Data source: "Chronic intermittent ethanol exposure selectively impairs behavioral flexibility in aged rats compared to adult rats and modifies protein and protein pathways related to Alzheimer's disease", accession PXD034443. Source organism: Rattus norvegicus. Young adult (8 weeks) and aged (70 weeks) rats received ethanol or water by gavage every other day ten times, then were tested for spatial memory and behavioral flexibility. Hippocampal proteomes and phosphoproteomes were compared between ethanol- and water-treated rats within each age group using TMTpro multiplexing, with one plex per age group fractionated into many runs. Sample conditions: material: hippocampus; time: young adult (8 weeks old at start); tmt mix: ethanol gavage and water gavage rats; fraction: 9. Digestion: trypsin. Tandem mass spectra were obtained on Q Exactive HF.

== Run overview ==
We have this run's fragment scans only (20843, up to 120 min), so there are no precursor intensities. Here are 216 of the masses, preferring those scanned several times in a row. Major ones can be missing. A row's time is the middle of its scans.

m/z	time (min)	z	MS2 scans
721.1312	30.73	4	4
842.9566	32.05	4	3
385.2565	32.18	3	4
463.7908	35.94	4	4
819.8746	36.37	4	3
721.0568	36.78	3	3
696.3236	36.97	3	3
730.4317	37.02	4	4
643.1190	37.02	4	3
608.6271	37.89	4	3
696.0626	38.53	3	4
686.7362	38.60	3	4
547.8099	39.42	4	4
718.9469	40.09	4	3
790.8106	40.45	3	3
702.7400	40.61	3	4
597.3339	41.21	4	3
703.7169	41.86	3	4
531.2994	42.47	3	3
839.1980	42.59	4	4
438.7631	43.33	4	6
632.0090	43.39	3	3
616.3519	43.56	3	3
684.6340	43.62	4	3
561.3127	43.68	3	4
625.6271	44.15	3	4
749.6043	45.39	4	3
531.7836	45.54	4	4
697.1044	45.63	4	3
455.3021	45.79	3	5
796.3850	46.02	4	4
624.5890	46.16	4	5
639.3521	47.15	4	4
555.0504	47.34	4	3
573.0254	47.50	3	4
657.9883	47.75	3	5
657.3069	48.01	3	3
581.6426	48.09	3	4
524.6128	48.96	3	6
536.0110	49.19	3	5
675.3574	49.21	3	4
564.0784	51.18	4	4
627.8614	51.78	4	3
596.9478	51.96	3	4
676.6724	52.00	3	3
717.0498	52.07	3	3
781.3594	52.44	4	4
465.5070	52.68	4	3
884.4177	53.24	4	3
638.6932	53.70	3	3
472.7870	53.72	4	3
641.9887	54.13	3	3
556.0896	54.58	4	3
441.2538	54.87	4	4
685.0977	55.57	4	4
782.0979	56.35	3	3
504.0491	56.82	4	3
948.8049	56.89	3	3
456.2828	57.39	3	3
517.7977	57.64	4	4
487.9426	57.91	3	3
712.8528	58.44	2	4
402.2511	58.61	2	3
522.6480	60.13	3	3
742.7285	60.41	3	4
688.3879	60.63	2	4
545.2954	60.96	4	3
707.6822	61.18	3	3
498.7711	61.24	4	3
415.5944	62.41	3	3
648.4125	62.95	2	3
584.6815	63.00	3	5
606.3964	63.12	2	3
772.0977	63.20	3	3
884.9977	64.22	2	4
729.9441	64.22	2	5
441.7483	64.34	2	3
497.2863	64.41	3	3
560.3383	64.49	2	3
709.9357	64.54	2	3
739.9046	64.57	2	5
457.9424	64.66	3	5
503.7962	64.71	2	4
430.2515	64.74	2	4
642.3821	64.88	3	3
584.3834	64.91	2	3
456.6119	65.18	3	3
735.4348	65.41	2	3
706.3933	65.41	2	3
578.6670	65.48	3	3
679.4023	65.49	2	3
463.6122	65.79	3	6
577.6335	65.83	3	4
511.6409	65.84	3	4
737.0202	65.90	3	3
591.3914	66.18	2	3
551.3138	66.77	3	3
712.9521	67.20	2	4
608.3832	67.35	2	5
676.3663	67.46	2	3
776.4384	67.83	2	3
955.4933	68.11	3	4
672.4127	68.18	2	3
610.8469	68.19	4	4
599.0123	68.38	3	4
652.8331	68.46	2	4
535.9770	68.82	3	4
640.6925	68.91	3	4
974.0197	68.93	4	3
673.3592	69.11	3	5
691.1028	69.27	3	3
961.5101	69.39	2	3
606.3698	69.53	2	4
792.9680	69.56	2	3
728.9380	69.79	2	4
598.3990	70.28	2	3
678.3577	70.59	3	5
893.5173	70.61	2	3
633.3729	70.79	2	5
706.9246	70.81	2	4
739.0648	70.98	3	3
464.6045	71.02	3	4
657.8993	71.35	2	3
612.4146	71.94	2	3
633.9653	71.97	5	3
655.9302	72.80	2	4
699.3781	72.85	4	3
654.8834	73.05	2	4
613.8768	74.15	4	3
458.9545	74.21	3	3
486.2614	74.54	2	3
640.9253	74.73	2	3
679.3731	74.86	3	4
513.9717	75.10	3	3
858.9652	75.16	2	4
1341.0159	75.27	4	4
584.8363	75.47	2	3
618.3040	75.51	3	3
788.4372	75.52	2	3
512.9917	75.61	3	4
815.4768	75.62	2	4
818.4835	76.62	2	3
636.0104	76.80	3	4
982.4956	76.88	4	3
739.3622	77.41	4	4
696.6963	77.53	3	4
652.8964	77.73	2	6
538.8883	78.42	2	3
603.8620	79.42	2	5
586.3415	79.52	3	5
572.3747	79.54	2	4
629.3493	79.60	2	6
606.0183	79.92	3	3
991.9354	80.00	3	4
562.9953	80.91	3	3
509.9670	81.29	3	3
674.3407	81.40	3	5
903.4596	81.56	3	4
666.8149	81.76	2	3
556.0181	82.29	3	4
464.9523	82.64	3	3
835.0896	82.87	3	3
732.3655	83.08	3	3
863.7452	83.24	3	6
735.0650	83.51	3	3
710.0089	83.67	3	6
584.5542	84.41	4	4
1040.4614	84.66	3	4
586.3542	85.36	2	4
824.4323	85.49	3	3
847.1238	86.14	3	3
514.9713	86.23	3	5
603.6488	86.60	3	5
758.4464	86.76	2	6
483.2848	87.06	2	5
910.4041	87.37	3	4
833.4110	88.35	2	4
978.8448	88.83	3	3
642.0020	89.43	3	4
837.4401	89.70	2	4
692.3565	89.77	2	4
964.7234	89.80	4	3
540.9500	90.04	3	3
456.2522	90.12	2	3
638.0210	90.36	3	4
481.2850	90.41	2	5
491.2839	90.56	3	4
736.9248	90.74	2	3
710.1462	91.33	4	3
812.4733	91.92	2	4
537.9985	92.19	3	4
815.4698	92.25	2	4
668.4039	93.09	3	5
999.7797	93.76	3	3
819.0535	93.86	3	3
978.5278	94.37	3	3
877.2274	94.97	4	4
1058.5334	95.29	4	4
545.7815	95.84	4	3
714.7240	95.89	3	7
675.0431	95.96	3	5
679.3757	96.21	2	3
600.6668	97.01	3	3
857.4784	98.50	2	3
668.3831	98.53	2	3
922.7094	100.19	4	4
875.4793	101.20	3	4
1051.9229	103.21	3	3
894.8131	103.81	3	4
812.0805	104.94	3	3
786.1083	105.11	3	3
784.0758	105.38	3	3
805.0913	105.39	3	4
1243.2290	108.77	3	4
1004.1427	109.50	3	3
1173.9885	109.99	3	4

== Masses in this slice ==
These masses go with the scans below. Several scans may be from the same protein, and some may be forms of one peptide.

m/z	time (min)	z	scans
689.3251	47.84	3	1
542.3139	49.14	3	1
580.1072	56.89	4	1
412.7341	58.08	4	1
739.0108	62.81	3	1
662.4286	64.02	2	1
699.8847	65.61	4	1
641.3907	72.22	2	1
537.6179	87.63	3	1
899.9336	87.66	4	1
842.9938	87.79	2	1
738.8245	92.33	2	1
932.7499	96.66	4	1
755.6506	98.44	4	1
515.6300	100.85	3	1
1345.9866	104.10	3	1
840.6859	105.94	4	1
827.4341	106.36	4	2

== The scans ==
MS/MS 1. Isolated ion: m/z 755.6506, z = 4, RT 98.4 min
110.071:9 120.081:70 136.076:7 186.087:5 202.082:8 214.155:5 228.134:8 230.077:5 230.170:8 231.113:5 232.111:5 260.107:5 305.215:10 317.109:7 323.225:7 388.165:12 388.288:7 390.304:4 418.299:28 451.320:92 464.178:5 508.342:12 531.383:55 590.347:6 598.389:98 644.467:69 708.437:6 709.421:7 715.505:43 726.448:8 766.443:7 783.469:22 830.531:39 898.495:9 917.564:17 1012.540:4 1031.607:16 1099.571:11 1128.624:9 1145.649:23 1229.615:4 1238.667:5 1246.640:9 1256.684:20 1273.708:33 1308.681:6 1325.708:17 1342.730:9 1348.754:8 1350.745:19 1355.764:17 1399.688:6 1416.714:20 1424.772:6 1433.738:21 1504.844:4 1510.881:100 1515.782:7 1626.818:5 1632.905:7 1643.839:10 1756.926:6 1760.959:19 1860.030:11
Possible peptides:
1) [TMTpro]-ILIADSNNQC[Carbamidomethyl]VQIFSNDGQFK[TMTpro] (99%)
From: Tripartite motif-containing protein 2 (Trim2, D3ZQG6)
Assigned peaks: y2 598.389; y1 451.320; Imm-F 120.081; b3 644.467; b2 531.383; b4 715.505; b5 830.531; b9 1273.708; b1 418.299; b8 1145.649; y4 783.469; b10 1433.738; b10-17 1416.714; b9-17 1256.684; b6 917.564; b7 1031.607; int(QC[Carbamidomethyl]V) 388.165; y7 1099.571; cleaved tag 305.215; b12-17 1643.839; y5 898.495; b8-17 1128.624; y8 1246.640; y3 726.448; int(SN) 202.082; int(VQ) 228.134; y4-17 766.443; b11-17 1515.782; int(DSN) 317.109; y3-17 709.421; b13-17 1756.926; y3-18 708.437; int(ND) 230.077; int(C[Carbamidomethyl]V-28) 232.111; int(C[Carbamidomethyl]V) 260.107; int(GQ) 186.087; int(FSND) 464.178; a1 390.304; y6 1012.540; y8-17 1229.615

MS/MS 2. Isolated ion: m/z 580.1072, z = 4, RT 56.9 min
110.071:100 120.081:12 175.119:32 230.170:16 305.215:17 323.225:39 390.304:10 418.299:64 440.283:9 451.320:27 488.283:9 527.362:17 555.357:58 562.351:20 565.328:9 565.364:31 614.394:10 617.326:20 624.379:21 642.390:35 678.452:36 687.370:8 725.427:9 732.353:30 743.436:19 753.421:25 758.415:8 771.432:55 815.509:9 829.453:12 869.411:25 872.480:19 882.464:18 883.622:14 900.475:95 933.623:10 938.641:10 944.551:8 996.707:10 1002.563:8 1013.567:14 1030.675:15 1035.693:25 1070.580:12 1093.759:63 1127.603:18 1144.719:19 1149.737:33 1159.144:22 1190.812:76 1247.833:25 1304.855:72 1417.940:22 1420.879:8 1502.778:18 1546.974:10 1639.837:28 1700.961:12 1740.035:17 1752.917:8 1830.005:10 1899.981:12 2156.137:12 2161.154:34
Possible peptides:
1) [TMTpro]-LHSEELGGPPLK[TMTpro]K[TMTpro] (99%)
From: Ngfi-A binding protein 2, isoform CRA_a (Nab2, A6HQW5)
Assigned peaks: Imm-H 110.071; b5 900.475; y5 1190.812; y7 1304.855; b1 418.299; y4 1093.759; b2 555.357; b4 771.432; b3 642.390; y1 451.320; b4-18 753.421; y6 1247.833; y8 1417.940; b3-18 624.379; a5 872.480; a4 743.436; b8 1127.603; b5-18 882.464; a2 527.362; cleaved tag 305.215; b6 1013.567; y2 883.622; b7 1070.580; a1 390.304; y3 996.707; a3 614.394; y9 1546.974

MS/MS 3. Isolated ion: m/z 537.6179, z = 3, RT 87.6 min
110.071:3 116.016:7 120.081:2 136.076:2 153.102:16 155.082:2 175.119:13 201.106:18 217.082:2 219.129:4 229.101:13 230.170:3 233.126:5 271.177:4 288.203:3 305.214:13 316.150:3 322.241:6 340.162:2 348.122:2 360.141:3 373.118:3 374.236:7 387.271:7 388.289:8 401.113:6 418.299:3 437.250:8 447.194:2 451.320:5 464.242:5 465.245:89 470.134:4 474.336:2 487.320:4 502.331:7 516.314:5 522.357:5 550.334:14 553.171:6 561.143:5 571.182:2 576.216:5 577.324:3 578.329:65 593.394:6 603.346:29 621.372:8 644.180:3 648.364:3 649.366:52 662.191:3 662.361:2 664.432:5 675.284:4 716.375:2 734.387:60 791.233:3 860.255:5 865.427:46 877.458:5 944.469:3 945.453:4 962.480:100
Possible peptides:
1) [TMTpro]-C[Carbamidomethyl]LAPMMSEVIR (99%)
From: Trifunctional enzyme subunit alpha, mitochondrial (Hadha, Q64428)
Assigned peaks: y8 962.480; b1 465.245; b2 578.329; y6 734.387; b3 649.366; y7 865.427; y5 603.346; int(PM-28) 201.106; a2 550.334; y1 175.119; int(PM) 229.101; cleaved tag 305.214; a1 437.250; a3 621.372; y3 387.271; y4 516.314; int(PMMSE) 576.216; b5 877.458; y2-17 271.177; y8-17 945.453; int(PMMSEV) 675.284; y8-18 944.469; int(SEV) 316.150; y2 288.203; int(PMM) 360.141; int(MSE) 348.122; int(SE) 217.082; int(MSEV) 447.194; y6-18 716.375

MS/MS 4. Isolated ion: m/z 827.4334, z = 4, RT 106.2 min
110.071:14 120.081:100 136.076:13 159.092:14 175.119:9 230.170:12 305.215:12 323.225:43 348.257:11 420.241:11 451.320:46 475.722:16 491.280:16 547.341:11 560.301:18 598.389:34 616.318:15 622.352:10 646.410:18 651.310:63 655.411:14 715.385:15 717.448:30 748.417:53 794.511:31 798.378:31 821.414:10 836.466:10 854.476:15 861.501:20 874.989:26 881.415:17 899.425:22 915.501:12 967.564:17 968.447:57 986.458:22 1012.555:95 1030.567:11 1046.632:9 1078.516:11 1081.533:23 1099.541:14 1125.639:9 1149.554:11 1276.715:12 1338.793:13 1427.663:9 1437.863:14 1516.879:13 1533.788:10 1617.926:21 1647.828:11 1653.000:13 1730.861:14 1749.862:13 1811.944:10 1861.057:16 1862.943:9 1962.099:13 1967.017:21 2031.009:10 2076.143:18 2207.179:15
Possible peptides:
1) [TMTpro]-NEC[Carbamidomethyl]LEAGALFQ[Deamidated]DPSFPALPSSLGFK[TMTpro] picked at isotope +2 (75%)
From: Calpain-2 catalytic subunit (Capn2, Q07009), if the peptide is right
Assigned peaks: Imm-F 120.081; y1 451.320; y2 598.389; y14-18^2+ 874.989; y3 655.411; cleaved tag 305.215; b8 1149.554; b7 1078.516; b4 821.414

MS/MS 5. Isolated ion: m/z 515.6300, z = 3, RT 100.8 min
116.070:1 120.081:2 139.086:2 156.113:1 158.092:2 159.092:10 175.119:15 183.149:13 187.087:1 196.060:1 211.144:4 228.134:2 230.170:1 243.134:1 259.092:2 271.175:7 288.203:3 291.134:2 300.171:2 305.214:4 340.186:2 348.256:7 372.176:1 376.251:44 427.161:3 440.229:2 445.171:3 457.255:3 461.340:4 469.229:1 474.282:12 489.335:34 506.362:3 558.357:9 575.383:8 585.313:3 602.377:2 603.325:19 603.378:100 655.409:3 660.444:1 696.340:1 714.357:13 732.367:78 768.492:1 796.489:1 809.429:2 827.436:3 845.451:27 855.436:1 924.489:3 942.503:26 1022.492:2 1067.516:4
Possible peptides:
1) [TMTpro]-ALNPLEEWLR (99%)
From: Valine--tRNA ligase (Vars1, Q04462)
Assigned peaks: b3 603.378; y5 732.367; b1 376.251; b2 489.335; y6 845.451; y7 942.503; y4 603.325; y1 175.119; int(PL-28) 183.149; y5-18 714.357; y3 474.282; Imm-W 159.092; a3 575.383; a1 348.256; y2-17 271.175; a2 461.340; cleaved tag 305.214; int(PL) 211.144; y2 288.203; y3-17 457.255; y7-18 924.489; y9^2+ 585.313; int(EEW) 445.171; int(EEW-18) 427.161; y6-18 827.436; int(EE) 259.092; y1-17 158.092; int(PLE) 340.186; int(LN) 228.134; int(WL) 300.171; int(PLEE) 469.229; b5-17 796.489; int(LEE) 372.176; int(LE) 243.134

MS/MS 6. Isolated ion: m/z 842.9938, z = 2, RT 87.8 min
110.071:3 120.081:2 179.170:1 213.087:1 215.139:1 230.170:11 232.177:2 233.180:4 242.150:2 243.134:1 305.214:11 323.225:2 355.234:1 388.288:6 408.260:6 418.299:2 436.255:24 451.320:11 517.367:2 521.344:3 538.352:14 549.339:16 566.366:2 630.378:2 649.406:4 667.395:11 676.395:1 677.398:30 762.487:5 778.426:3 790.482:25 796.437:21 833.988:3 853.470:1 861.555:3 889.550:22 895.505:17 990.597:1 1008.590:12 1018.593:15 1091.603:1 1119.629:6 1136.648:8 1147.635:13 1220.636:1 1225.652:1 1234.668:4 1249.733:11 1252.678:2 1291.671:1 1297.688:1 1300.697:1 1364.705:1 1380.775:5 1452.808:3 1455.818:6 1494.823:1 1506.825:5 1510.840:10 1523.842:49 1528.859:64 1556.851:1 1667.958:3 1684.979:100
Possible peptides:
1) [TMTpro]-MLQLVEESK[TMTpro] (99%)
From: Synaptosomal-associated protein 25 (Snap25, P60881)
Assigned peaks: prec 1684.979; b3 677.398; b4 790.482; b1 436.255; b5 889.550; y4 796.437; y5 895.505; b2 549.339; b6 1018.593; y2 538.352; b7 1147.635; y6 1008.590; y3 667.395; cleaved tag 305.214; y8 1249.733; y1 451.320; y7 1136.648; a1 408.260; y7-17 1119.629; a4 762.487; b8 1234.668; a3 649.406; y4-18 778.426; prec-18^2+ 833.988; a5 861.555; a2 521.344; int(LQ) 242.150; a6 990.597; int(LQL) 355.234

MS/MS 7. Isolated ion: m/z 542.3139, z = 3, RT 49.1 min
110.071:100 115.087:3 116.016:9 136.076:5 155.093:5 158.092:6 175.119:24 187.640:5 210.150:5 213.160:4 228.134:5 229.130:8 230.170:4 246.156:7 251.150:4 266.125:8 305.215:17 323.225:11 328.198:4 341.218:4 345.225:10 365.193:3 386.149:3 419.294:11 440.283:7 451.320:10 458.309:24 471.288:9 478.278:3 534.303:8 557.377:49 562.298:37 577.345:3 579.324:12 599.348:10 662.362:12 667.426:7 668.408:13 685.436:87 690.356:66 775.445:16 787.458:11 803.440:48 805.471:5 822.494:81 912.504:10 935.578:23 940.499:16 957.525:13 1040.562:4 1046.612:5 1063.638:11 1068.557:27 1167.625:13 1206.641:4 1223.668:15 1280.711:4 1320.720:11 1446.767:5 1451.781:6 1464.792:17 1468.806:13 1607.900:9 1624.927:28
Possible peptides:
1) [TMTpro]-PC[Carbamidomethyl]QLHQVIVAR (99%)
From: Calpain-2 catalytic subunit (Capn2, Q07009)
Assigned peaks: Imm-H 110.071; y6 685.436; y7 822.494; b3 690.356; y5 557.377; b4 803.440; b2 562.298; prec 1624.927; b6 1068.557; y1 175.119; y4 458.309; y8 935.578; cleaved tag 305.215; b5 940.499; a4 775.445; y10 1223.668; b7 1167.625; y6-17 668.408; a3 662.362; y9 1063.638; y3 345.225; a5 912.504; a2 534.303; int(HQ) 266.125; y2-17 229.130; y2 246.156; y1-17 158.092; y7-17 805.471; y9-17 1046.612; int(QV) 228.134; int(VI) 213.160; y10-17 1206.641; int(LH) 251.150; y3-17 328.198; a6 1040.562; b8 1280.711; int(QVI) 341.218; int(LHQV) 478.278; int(HQV) 365.193

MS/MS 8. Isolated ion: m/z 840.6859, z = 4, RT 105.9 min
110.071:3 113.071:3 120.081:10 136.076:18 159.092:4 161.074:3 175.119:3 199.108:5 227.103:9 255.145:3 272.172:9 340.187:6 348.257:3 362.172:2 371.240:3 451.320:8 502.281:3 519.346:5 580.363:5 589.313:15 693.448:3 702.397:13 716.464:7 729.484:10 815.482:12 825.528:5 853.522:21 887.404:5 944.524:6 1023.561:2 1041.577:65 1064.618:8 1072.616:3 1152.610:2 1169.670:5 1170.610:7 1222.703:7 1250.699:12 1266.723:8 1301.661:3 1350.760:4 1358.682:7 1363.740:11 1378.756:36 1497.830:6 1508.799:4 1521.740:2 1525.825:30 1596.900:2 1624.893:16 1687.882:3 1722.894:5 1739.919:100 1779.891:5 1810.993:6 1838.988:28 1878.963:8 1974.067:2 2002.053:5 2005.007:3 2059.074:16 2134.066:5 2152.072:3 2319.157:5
Possible peptides:
1) [TMTpro]-QLGLHPNWQFVDVYGMEPELLSMVPR (99%)
From: Ubiquitin carboxyl-terminal hydrolase isozyme L3 (Uchl3, Q91Y78)
Assigned peaks: b12 1739.919; y9 1041.577; b9 1378.756; b10 1525.825; b13 1838.988; b5 853.522; Imm-Y 136.076; b11 1624.893; b15 2059.074; y5 589.313; y6 702.397; y7 815.482; b8 1250.699; Imm-F 120.081; int(EP) 227.103; y2 272.172; b7 1064.618; y12 1358.682; b4 716.464; a8 1222.703; y10 1170.610; y8 944.524; a13 1810.993; a10 1497.830; int(PEL) 340.187; b12-17 1722.894; b14 2002.053; b17 2319.157; a5 825.528; int(EP-28) 199.108; a9 1350.760; Imm-W 159.092; b10-17 1508.799; y4 502.281; y1 175.119; y3 371.240; y11 1301.661; Imm-H 110.071; y2-17 255.145; y9-18 1023.561; int(FVD) 362.172; y13 1521.740; a14 1974.067; y10-18 1152.610; a11 1596.900

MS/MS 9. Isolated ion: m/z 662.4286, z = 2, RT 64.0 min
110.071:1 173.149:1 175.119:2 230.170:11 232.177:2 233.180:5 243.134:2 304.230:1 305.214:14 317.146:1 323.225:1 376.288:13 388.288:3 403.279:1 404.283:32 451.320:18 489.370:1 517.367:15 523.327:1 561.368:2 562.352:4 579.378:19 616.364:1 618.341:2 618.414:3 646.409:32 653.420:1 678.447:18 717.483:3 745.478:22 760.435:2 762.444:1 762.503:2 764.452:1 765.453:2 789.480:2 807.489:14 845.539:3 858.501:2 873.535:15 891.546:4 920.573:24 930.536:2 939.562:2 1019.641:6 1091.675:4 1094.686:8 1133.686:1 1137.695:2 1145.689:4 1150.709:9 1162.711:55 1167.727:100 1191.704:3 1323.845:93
Possible peptides: unknown

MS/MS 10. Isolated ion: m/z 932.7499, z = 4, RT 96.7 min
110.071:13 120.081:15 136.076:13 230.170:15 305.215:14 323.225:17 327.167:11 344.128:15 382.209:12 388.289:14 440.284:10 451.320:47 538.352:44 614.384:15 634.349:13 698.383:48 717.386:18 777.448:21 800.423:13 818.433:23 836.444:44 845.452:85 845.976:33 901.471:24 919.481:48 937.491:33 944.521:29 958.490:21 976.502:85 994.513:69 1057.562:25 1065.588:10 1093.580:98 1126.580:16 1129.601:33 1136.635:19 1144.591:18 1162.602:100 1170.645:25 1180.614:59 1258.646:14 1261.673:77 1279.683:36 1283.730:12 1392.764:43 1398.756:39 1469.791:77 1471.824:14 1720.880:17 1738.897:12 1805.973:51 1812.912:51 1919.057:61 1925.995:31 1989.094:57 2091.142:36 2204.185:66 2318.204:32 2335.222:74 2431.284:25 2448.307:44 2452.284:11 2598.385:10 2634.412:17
Possible peptides:
1) [TMTpro]-QNSTTTGVSVIMNTALDK[TMTpro]EGQVFC[Carbamidomethyl]SK[TMTpro] (99%)
From: Serine/threonine-protein kinase DCLK2 (Dclk2, Q5MPA9)
Assigned peaks: b9-18 1162.602; b8 1093.580; b7-18 976.502; y4 845.452; b10-18 1261.673; b7 994.513; y11 1919.057; b9 1180.614; y10 1805.973; b6-18 919.481; y3 698.383; y1 451.320; b5 836.444; y2 538.352; b11 1392.764; y13 2091.142; b10 1279.683; b6 937.491; y9^2+ 845.976; y7 1129.601; y15-18 2318.204; y5 944.521; y16-18 2431.284; b5-18 818.433; b4-18 717.386; b14-18 1720.880; Imm-F 120.081; cleaved tag 305.215; y8 1258.646; b3 634.349; b14 1738.897; a8 1065.588

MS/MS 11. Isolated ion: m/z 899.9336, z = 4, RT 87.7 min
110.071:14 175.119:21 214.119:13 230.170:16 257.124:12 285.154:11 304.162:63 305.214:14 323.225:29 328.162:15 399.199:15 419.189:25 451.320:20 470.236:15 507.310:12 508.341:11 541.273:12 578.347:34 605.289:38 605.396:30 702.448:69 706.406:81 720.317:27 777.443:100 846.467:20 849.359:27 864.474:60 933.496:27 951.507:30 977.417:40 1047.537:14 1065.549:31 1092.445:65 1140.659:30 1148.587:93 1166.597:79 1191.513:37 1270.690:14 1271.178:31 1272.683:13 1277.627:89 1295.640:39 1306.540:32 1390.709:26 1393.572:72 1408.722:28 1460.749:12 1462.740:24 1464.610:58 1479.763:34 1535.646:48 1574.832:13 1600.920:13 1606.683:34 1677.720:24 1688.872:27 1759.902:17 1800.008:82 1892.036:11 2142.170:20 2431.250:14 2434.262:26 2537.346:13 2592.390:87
Possible peptides:
1) [TMTpro]-TTAQASSNTELALGGAAAAAAASDVDQEDSVDER (99%)
From: E3 ubiquitin-protein ligase RNF14 (Rnf14, A6J3G1)
Assigned peaks: b5 777.443; b9-18 1148.587; b10-18 1277.627; b4 706.406; b9 1166.597; y12 1393.572; y9 1092.445; y2 304.162; b6 864.474; y13 1464.610; y14 1535.646; y8 977.417; b10 1295.640; y5 605.289; y10 1191.513; y15 1606.683; b3 578.347; b12 1479.763; y11 1306.540; b8 1065.549; b7 951.507; b11 1408.722; y6 720.317; y7 849.359; b15-18 1688.872; b7-18 933.496; b11-18 1390.709; y3 419.189; b12-17 1462.740; y16 1677.720; y1 175.119; b6-18 846.467; b16-18 1759.902; cleaved tag 305.214; b8-18 1047.537; int(AAA) 214.119; b13-18 1574.832; b2 507.310; int(GGAA) 257.124; int(AAAA) 285.154

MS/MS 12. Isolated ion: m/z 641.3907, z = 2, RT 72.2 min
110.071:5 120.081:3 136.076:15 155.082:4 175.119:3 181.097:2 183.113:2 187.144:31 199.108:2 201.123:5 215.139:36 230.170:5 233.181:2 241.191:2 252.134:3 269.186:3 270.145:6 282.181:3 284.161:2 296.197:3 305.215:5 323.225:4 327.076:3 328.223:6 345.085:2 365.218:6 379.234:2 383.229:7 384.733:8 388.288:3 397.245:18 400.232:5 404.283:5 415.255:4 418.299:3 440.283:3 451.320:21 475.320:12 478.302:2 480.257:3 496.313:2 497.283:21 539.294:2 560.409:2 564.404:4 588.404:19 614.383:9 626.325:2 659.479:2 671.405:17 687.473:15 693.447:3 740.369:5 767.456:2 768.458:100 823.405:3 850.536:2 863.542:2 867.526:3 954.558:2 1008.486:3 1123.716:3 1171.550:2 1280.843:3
Possible peptides:
1) TLLSVPGYK[TMTpro] (99%)
From: Valine--tRNA ligase (Vars1, Q04462)
Assigned peaks: y4 768.458; b2 215.139; a2 187.144; y1 451.320; b4-18 397.245; y3 671.405; Imm-Y 136.076; y2 614.383; y4^2+ 384.733; b3 328.223; int(LS) 201.123; cleaved tag 305.215; b4 415.255; int(PG) 155.082; y5 867.526; int(SVP) 284.161; y6 954.558; int(LS-18) 183.113; b5-18 496.313

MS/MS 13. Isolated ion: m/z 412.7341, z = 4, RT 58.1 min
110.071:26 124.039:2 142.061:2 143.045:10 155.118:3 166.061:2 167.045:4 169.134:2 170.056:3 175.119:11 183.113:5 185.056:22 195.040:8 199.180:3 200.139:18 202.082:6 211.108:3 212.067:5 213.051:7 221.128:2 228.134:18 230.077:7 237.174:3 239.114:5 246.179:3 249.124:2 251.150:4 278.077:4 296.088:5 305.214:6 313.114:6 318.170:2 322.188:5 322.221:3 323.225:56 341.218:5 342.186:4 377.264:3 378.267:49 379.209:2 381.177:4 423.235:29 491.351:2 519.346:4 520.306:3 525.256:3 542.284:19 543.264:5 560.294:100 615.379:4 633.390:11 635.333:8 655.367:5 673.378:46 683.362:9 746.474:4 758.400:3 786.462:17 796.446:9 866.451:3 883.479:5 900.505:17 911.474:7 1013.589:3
Possible peptides:
1) [TMTpro]-DNTINLIHTFR (99%)
From: Actin-related protein 2/3 complex subunit 2 (Arpc2, P85970)
Assigned peaks: y4 560.294; y5 673.378; y3 423.235; Imm-H 110.071; y4-18 542.284; int(IN-28) 200.139; int(IN) 228.134; y7 900.505; y6 786.462; y1 175.119; b3 635.333; cleaved tag 305.214; int(INL) 341.218; y2 322.188; y4-17 543.264; int(HT) 239.114; y5-18 655.367; y7-17 883.479; int(IH) 251.150; y8 1013.589; int(TF-28) 221.128; int(TF) 249.124

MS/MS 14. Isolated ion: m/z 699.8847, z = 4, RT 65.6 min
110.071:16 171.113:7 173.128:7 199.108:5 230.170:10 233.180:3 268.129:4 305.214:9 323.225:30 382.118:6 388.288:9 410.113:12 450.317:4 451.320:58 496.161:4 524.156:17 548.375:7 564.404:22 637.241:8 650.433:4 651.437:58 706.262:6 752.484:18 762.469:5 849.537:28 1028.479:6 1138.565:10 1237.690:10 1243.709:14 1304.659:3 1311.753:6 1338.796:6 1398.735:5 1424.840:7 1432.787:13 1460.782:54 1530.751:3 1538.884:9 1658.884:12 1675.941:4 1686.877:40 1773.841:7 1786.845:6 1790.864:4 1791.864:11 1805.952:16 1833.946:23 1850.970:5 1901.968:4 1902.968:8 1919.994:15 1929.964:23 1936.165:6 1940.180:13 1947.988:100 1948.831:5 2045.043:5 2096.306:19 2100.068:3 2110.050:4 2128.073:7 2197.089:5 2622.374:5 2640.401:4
Possible peptides:
1) [TMTpro]-C[Carbamidomethyl]EHN[Ammonia-loss]LSK[TMTpro]PEFNPTSIK[TMTpro] (65%)
From: Dynactin subunit 4 (Dctn4, Q9QUR2), if the peptide is right
Assigned peaks: b11 1947.988; y3 651.437; y1 451.320; b7 1460.782; b9 1686.877; y5 849.537; b11-18 1929.964; b10 1833.946; y2 564.404; y4 752.484; Imm-H 110.071; a10 1805.952; a11 1919.994; a7 1432.787; a9 1658.884; cleaved tag 305.214; int(PT-28) 171.113; b13-18 2128.073; b6 1028.479; b12 2045.043; int(PT) 199.108

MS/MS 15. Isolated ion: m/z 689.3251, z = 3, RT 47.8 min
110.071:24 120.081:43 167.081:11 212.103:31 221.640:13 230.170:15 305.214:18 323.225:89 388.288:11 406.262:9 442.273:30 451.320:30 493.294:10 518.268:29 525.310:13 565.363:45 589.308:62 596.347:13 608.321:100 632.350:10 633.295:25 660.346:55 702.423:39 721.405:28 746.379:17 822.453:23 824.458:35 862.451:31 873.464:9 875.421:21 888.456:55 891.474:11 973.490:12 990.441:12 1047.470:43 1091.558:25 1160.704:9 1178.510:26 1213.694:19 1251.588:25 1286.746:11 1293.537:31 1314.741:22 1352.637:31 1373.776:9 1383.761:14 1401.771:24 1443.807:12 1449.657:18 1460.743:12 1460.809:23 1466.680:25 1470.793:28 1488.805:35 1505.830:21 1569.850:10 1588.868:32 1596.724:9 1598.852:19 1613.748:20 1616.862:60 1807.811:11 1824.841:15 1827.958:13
Possible peptides:
1) [TMTpro]-HM[Oxidation]ALDMGN[Deamidated]EIDTQNR (99%)
From: Synaptosomal-associated protein 25 (Snap25, P60881)
Assigned peaks: b2 589.308; b3 660.346; b5 888.456; y9 1047.470; b5-64 824.458; y11 1293.537; b1 442.273; y4 518.268; y10 1178.510; y5 633.295; Imm-H 110.071; y7 875.421; cleaved tag 305.214; y6 746.379; b3-64 596.347; b2-64 525.310; b1^2+ 221.640; y8 990.441; a3 632.350

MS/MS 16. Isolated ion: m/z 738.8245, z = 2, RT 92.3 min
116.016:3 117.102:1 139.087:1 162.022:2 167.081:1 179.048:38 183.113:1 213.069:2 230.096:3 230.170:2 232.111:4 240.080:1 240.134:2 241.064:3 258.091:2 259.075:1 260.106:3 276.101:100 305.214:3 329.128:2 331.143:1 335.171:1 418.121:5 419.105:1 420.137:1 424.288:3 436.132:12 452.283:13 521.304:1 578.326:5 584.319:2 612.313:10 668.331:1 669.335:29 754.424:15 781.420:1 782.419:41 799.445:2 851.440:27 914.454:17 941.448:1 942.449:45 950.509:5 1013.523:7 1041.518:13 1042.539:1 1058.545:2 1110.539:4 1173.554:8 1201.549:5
Possible peptides:
1) [TMTpro]-FC[Carbamidomethyl]GLC[Carbamidomethyl]VC[Carbamidomethyl]PC[Carbamidomethyl] (99%)
From: Synaptosomal-associated protein 25 (Snap25, P60881)
Assigned peaks: y2 276.101; b5 942.449; b4 782.419; y1 179.048; b3 669.335; a5 914.454; a4 754.424; b1 452.283; b6 1041.518; y3 436.132; b2 612.313; a7 1173.554; a6 1013.523; b7 1201.549; y3-18 418.121; int(C[Carbamidomethyl]V-28) 232.111; a1 424.288; cleaved tag 305.214; int(C[Carbamidomethyl]V) 260.106; y2-18 258.091; a2 584.319; int(C[Carbamidomethyl]VC[Carbamidomethyl]) 420.137; int(C[Carbamidomethyl]GL) 331.143

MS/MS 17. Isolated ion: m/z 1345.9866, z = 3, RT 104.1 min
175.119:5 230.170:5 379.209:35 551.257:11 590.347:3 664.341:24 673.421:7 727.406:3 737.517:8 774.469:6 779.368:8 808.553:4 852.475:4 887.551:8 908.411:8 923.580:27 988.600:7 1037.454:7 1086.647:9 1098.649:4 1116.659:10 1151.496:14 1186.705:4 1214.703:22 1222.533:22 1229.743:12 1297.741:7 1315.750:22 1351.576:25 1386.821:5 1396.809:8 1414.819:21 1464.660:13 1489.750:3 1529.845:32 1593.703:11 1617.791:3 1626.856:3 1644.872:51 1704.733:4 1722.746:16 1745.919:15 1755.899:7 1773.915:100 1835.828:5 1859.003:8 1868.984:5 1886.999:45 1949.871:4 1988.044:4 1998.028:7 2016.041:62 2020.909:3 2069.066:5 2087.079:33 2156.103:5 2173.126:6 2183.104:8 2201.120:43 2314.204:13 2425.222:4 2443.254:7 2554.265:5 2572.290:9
Possible peptides:
1) [TMTpro]-K[TMTpro]ADYQTVDDEIEANIEEIEANEEDIGDGFR (99%)
From: Calpain-2 catalytic subunit (Capn2, Q07009)
Assigned peaks: b10 1773.915; b12 2016.041; b9 1644.872; b11 1886.999; b14 2201.120; y3 379.209; b13 2087.079; b8 1529.845; b3 923.580; y12 1351.576; y6 664.341; y11 1222.533; b6 1315.750; b5 1214.703; b7 1414.819; y15 1722.746; a10 1745.919; y10 1151.496; b15 2314.204; y13 1464.660; y14 1593.703; y5 551.257; b17 2572.290; b4 1086.647; b7-18 1396.809; y7 779.368; a11 1859.003; b14-18 2183.104; b1 737.517; y8 908.411; b6-18 1297.741; b12-18 1998.028; b16 2443.254; y9 1037.454; b10-18 1755.899; a14 2173.126; b11-18 1868.984; y1 175.119; a7 1386.821; y16 1835.828; b13-18 2069.066; b17-18 2554.265; y17 1949.871; b2 808.553; b16-18 2425.222; a12 1988.044; y15-18 1704.733; a5 1186.705; b9-18 1626.856; y18 2020.909

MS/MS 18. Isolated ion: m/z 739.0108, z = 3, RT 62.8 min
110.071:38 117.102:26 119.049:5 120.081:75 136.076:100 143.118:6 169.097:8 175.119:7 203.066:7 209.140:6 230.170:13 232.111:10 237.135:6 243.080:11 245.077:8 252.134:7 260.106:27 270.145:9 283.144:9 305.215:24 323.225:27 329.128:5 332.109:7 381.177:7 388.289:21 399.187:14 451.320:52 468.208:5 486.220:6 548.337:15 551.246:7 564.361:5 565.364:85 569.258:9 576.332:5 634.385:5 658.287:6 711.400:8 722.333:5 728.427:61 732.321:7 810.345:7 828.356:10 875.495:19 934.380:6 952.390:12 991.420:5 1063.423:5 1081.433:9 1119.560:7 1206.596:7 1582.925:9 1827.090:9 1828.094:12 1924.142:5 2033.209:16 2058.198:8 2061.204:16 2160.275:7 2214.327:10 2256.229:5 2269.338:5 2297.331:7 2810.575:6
Possible peptides:
1) VC[Carbamidomethyl]PATESTYSDEFYNK[TMTpro] (99%)
From: Ubiquitin-like modifier activating enzyme 6 (Uba6, A0ABK0LTY5)
Assigned peaks: Imm-Y 136.076; y2 565.364; Imm-F 120.081; y3 728.427; y1 451.320; b2 260.106; cleaved tag 305.215; y4 875.495; y2-17 548.337; int(PATE) 399.187; a2 232.111; b8-18 828.356; int(PAT) 270.145; int(PA) 169.097; int(DE) 245.077; y3-17 711.400; y7 1206.596; int(PAT-18) 252.134; y6 1119.560; int(SD) 203.066; int(SDE) 332.109; int(PATES) 486.220; b6 658.287; b9-18 991.420; int(C[Carbamidomethyl]PA) 329.128

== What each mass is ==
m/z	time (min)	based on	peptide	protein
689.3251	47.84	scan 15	[TMTpro]-HM[Oxidation]ALDMGN[Deamidated]EIDTQNR	Snap25
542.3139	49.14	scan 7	[TMTpro]-PC[Carbamidomethyl]QLHQVIVAR	Capn2
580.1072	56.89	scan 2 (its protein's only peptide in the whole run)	[TMTpro]-LHSEELGGPPLK[TMTpro]K[TMTpro]	Nab2 (rests on one peptide)
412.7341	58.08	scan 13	[TMTpro]-DNTINLIHTFR	Arpc2
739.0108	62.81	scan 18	VC[Carbamidomethyl]PATESTYSDEFYNK[TMTpro]	Uba6
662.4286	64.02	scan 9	unlabelled	-
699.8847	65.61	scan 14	[TMTpro]-C[Carbamidomethyl]EHN[Ammonia-loss]LSK[TMTpro]PEFNPTSIK[TMTpro] (uncertain)	Dctn4, if the peptide is right
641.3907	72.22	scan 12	TLLSVPGYK[TMTpro]	Vars1
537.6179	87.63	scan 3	[TMTpro]-C[Carbamidomethyl]LAPMMSEVIR	Hadha
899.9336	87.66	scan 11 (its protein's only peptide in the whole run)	[TMTpro]-TTAQASSNTELALGGAAAAAAASDVDQEDSVDER	Rnf14 (rests on one peptide)
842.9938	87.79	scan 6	[TMTpro]-MLQLVEESK[TMTpro]	Snap25
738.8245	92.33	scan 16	[TMTpro]-FC[Carbamidomethyl]GLC[Carbamidomethyl]VC[Carbamidomethyl]PC[Carbamidomethyl]	Snap25
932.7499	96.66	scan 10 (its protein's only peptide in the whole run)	[TMTpro]-QNSTTTGVSVIMNTALDK[TMTpro]EGQVFC[Carbamidomethyl]SK[TMTpro]	Dclk2 (rests on one peptide)
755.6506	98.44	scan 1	[TMTpro]-ILIADSNNQC[Carbamidomethyl]VQIFSNDGQFK[TMTpro]	Trim2
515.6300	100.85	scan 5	[TMTpro]-ALNPLEEWLR	Vars1
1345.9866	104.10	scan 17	[TMTpro]-K[TMTpro]ADYQTVDDEIEANIEEIEANEEDIGDGFR	Capn2
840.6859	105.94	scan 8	[TMTpro]-QLGLHPNWQFVDVYGMEPELLSMVPR	Uchl3
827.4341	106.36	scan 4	[TMTpro]-NEC[Carbamidomethyl]LEAGALFQ[Deamidated]DPSFPALPSSLGFK[TMTpro] picked at isotope +2 (uncertain)	Capn2, if the peptide is right

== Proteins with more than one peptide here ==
- Scans 5 and 12: 2 peptides of Valine--tRNA ligase (Vars1, Q04462). These scans cover residues 138-147 and 499-507 of its 1264 residues.
- Scans 6, 15 and 16: 3 peptides of Synaptosomal-associated protein 25 (Snap25, P60881). These scans cover residues 32-40, 84-92 and 162-176 of its 206 residues.
- Scans 7 and 17: 2 peptides of Calpain-2 catalytic subunit (Capn2, Q07009). These scans cover residues 506-535 and 639-649 of its 700 residues. Scan 4 may belong here too.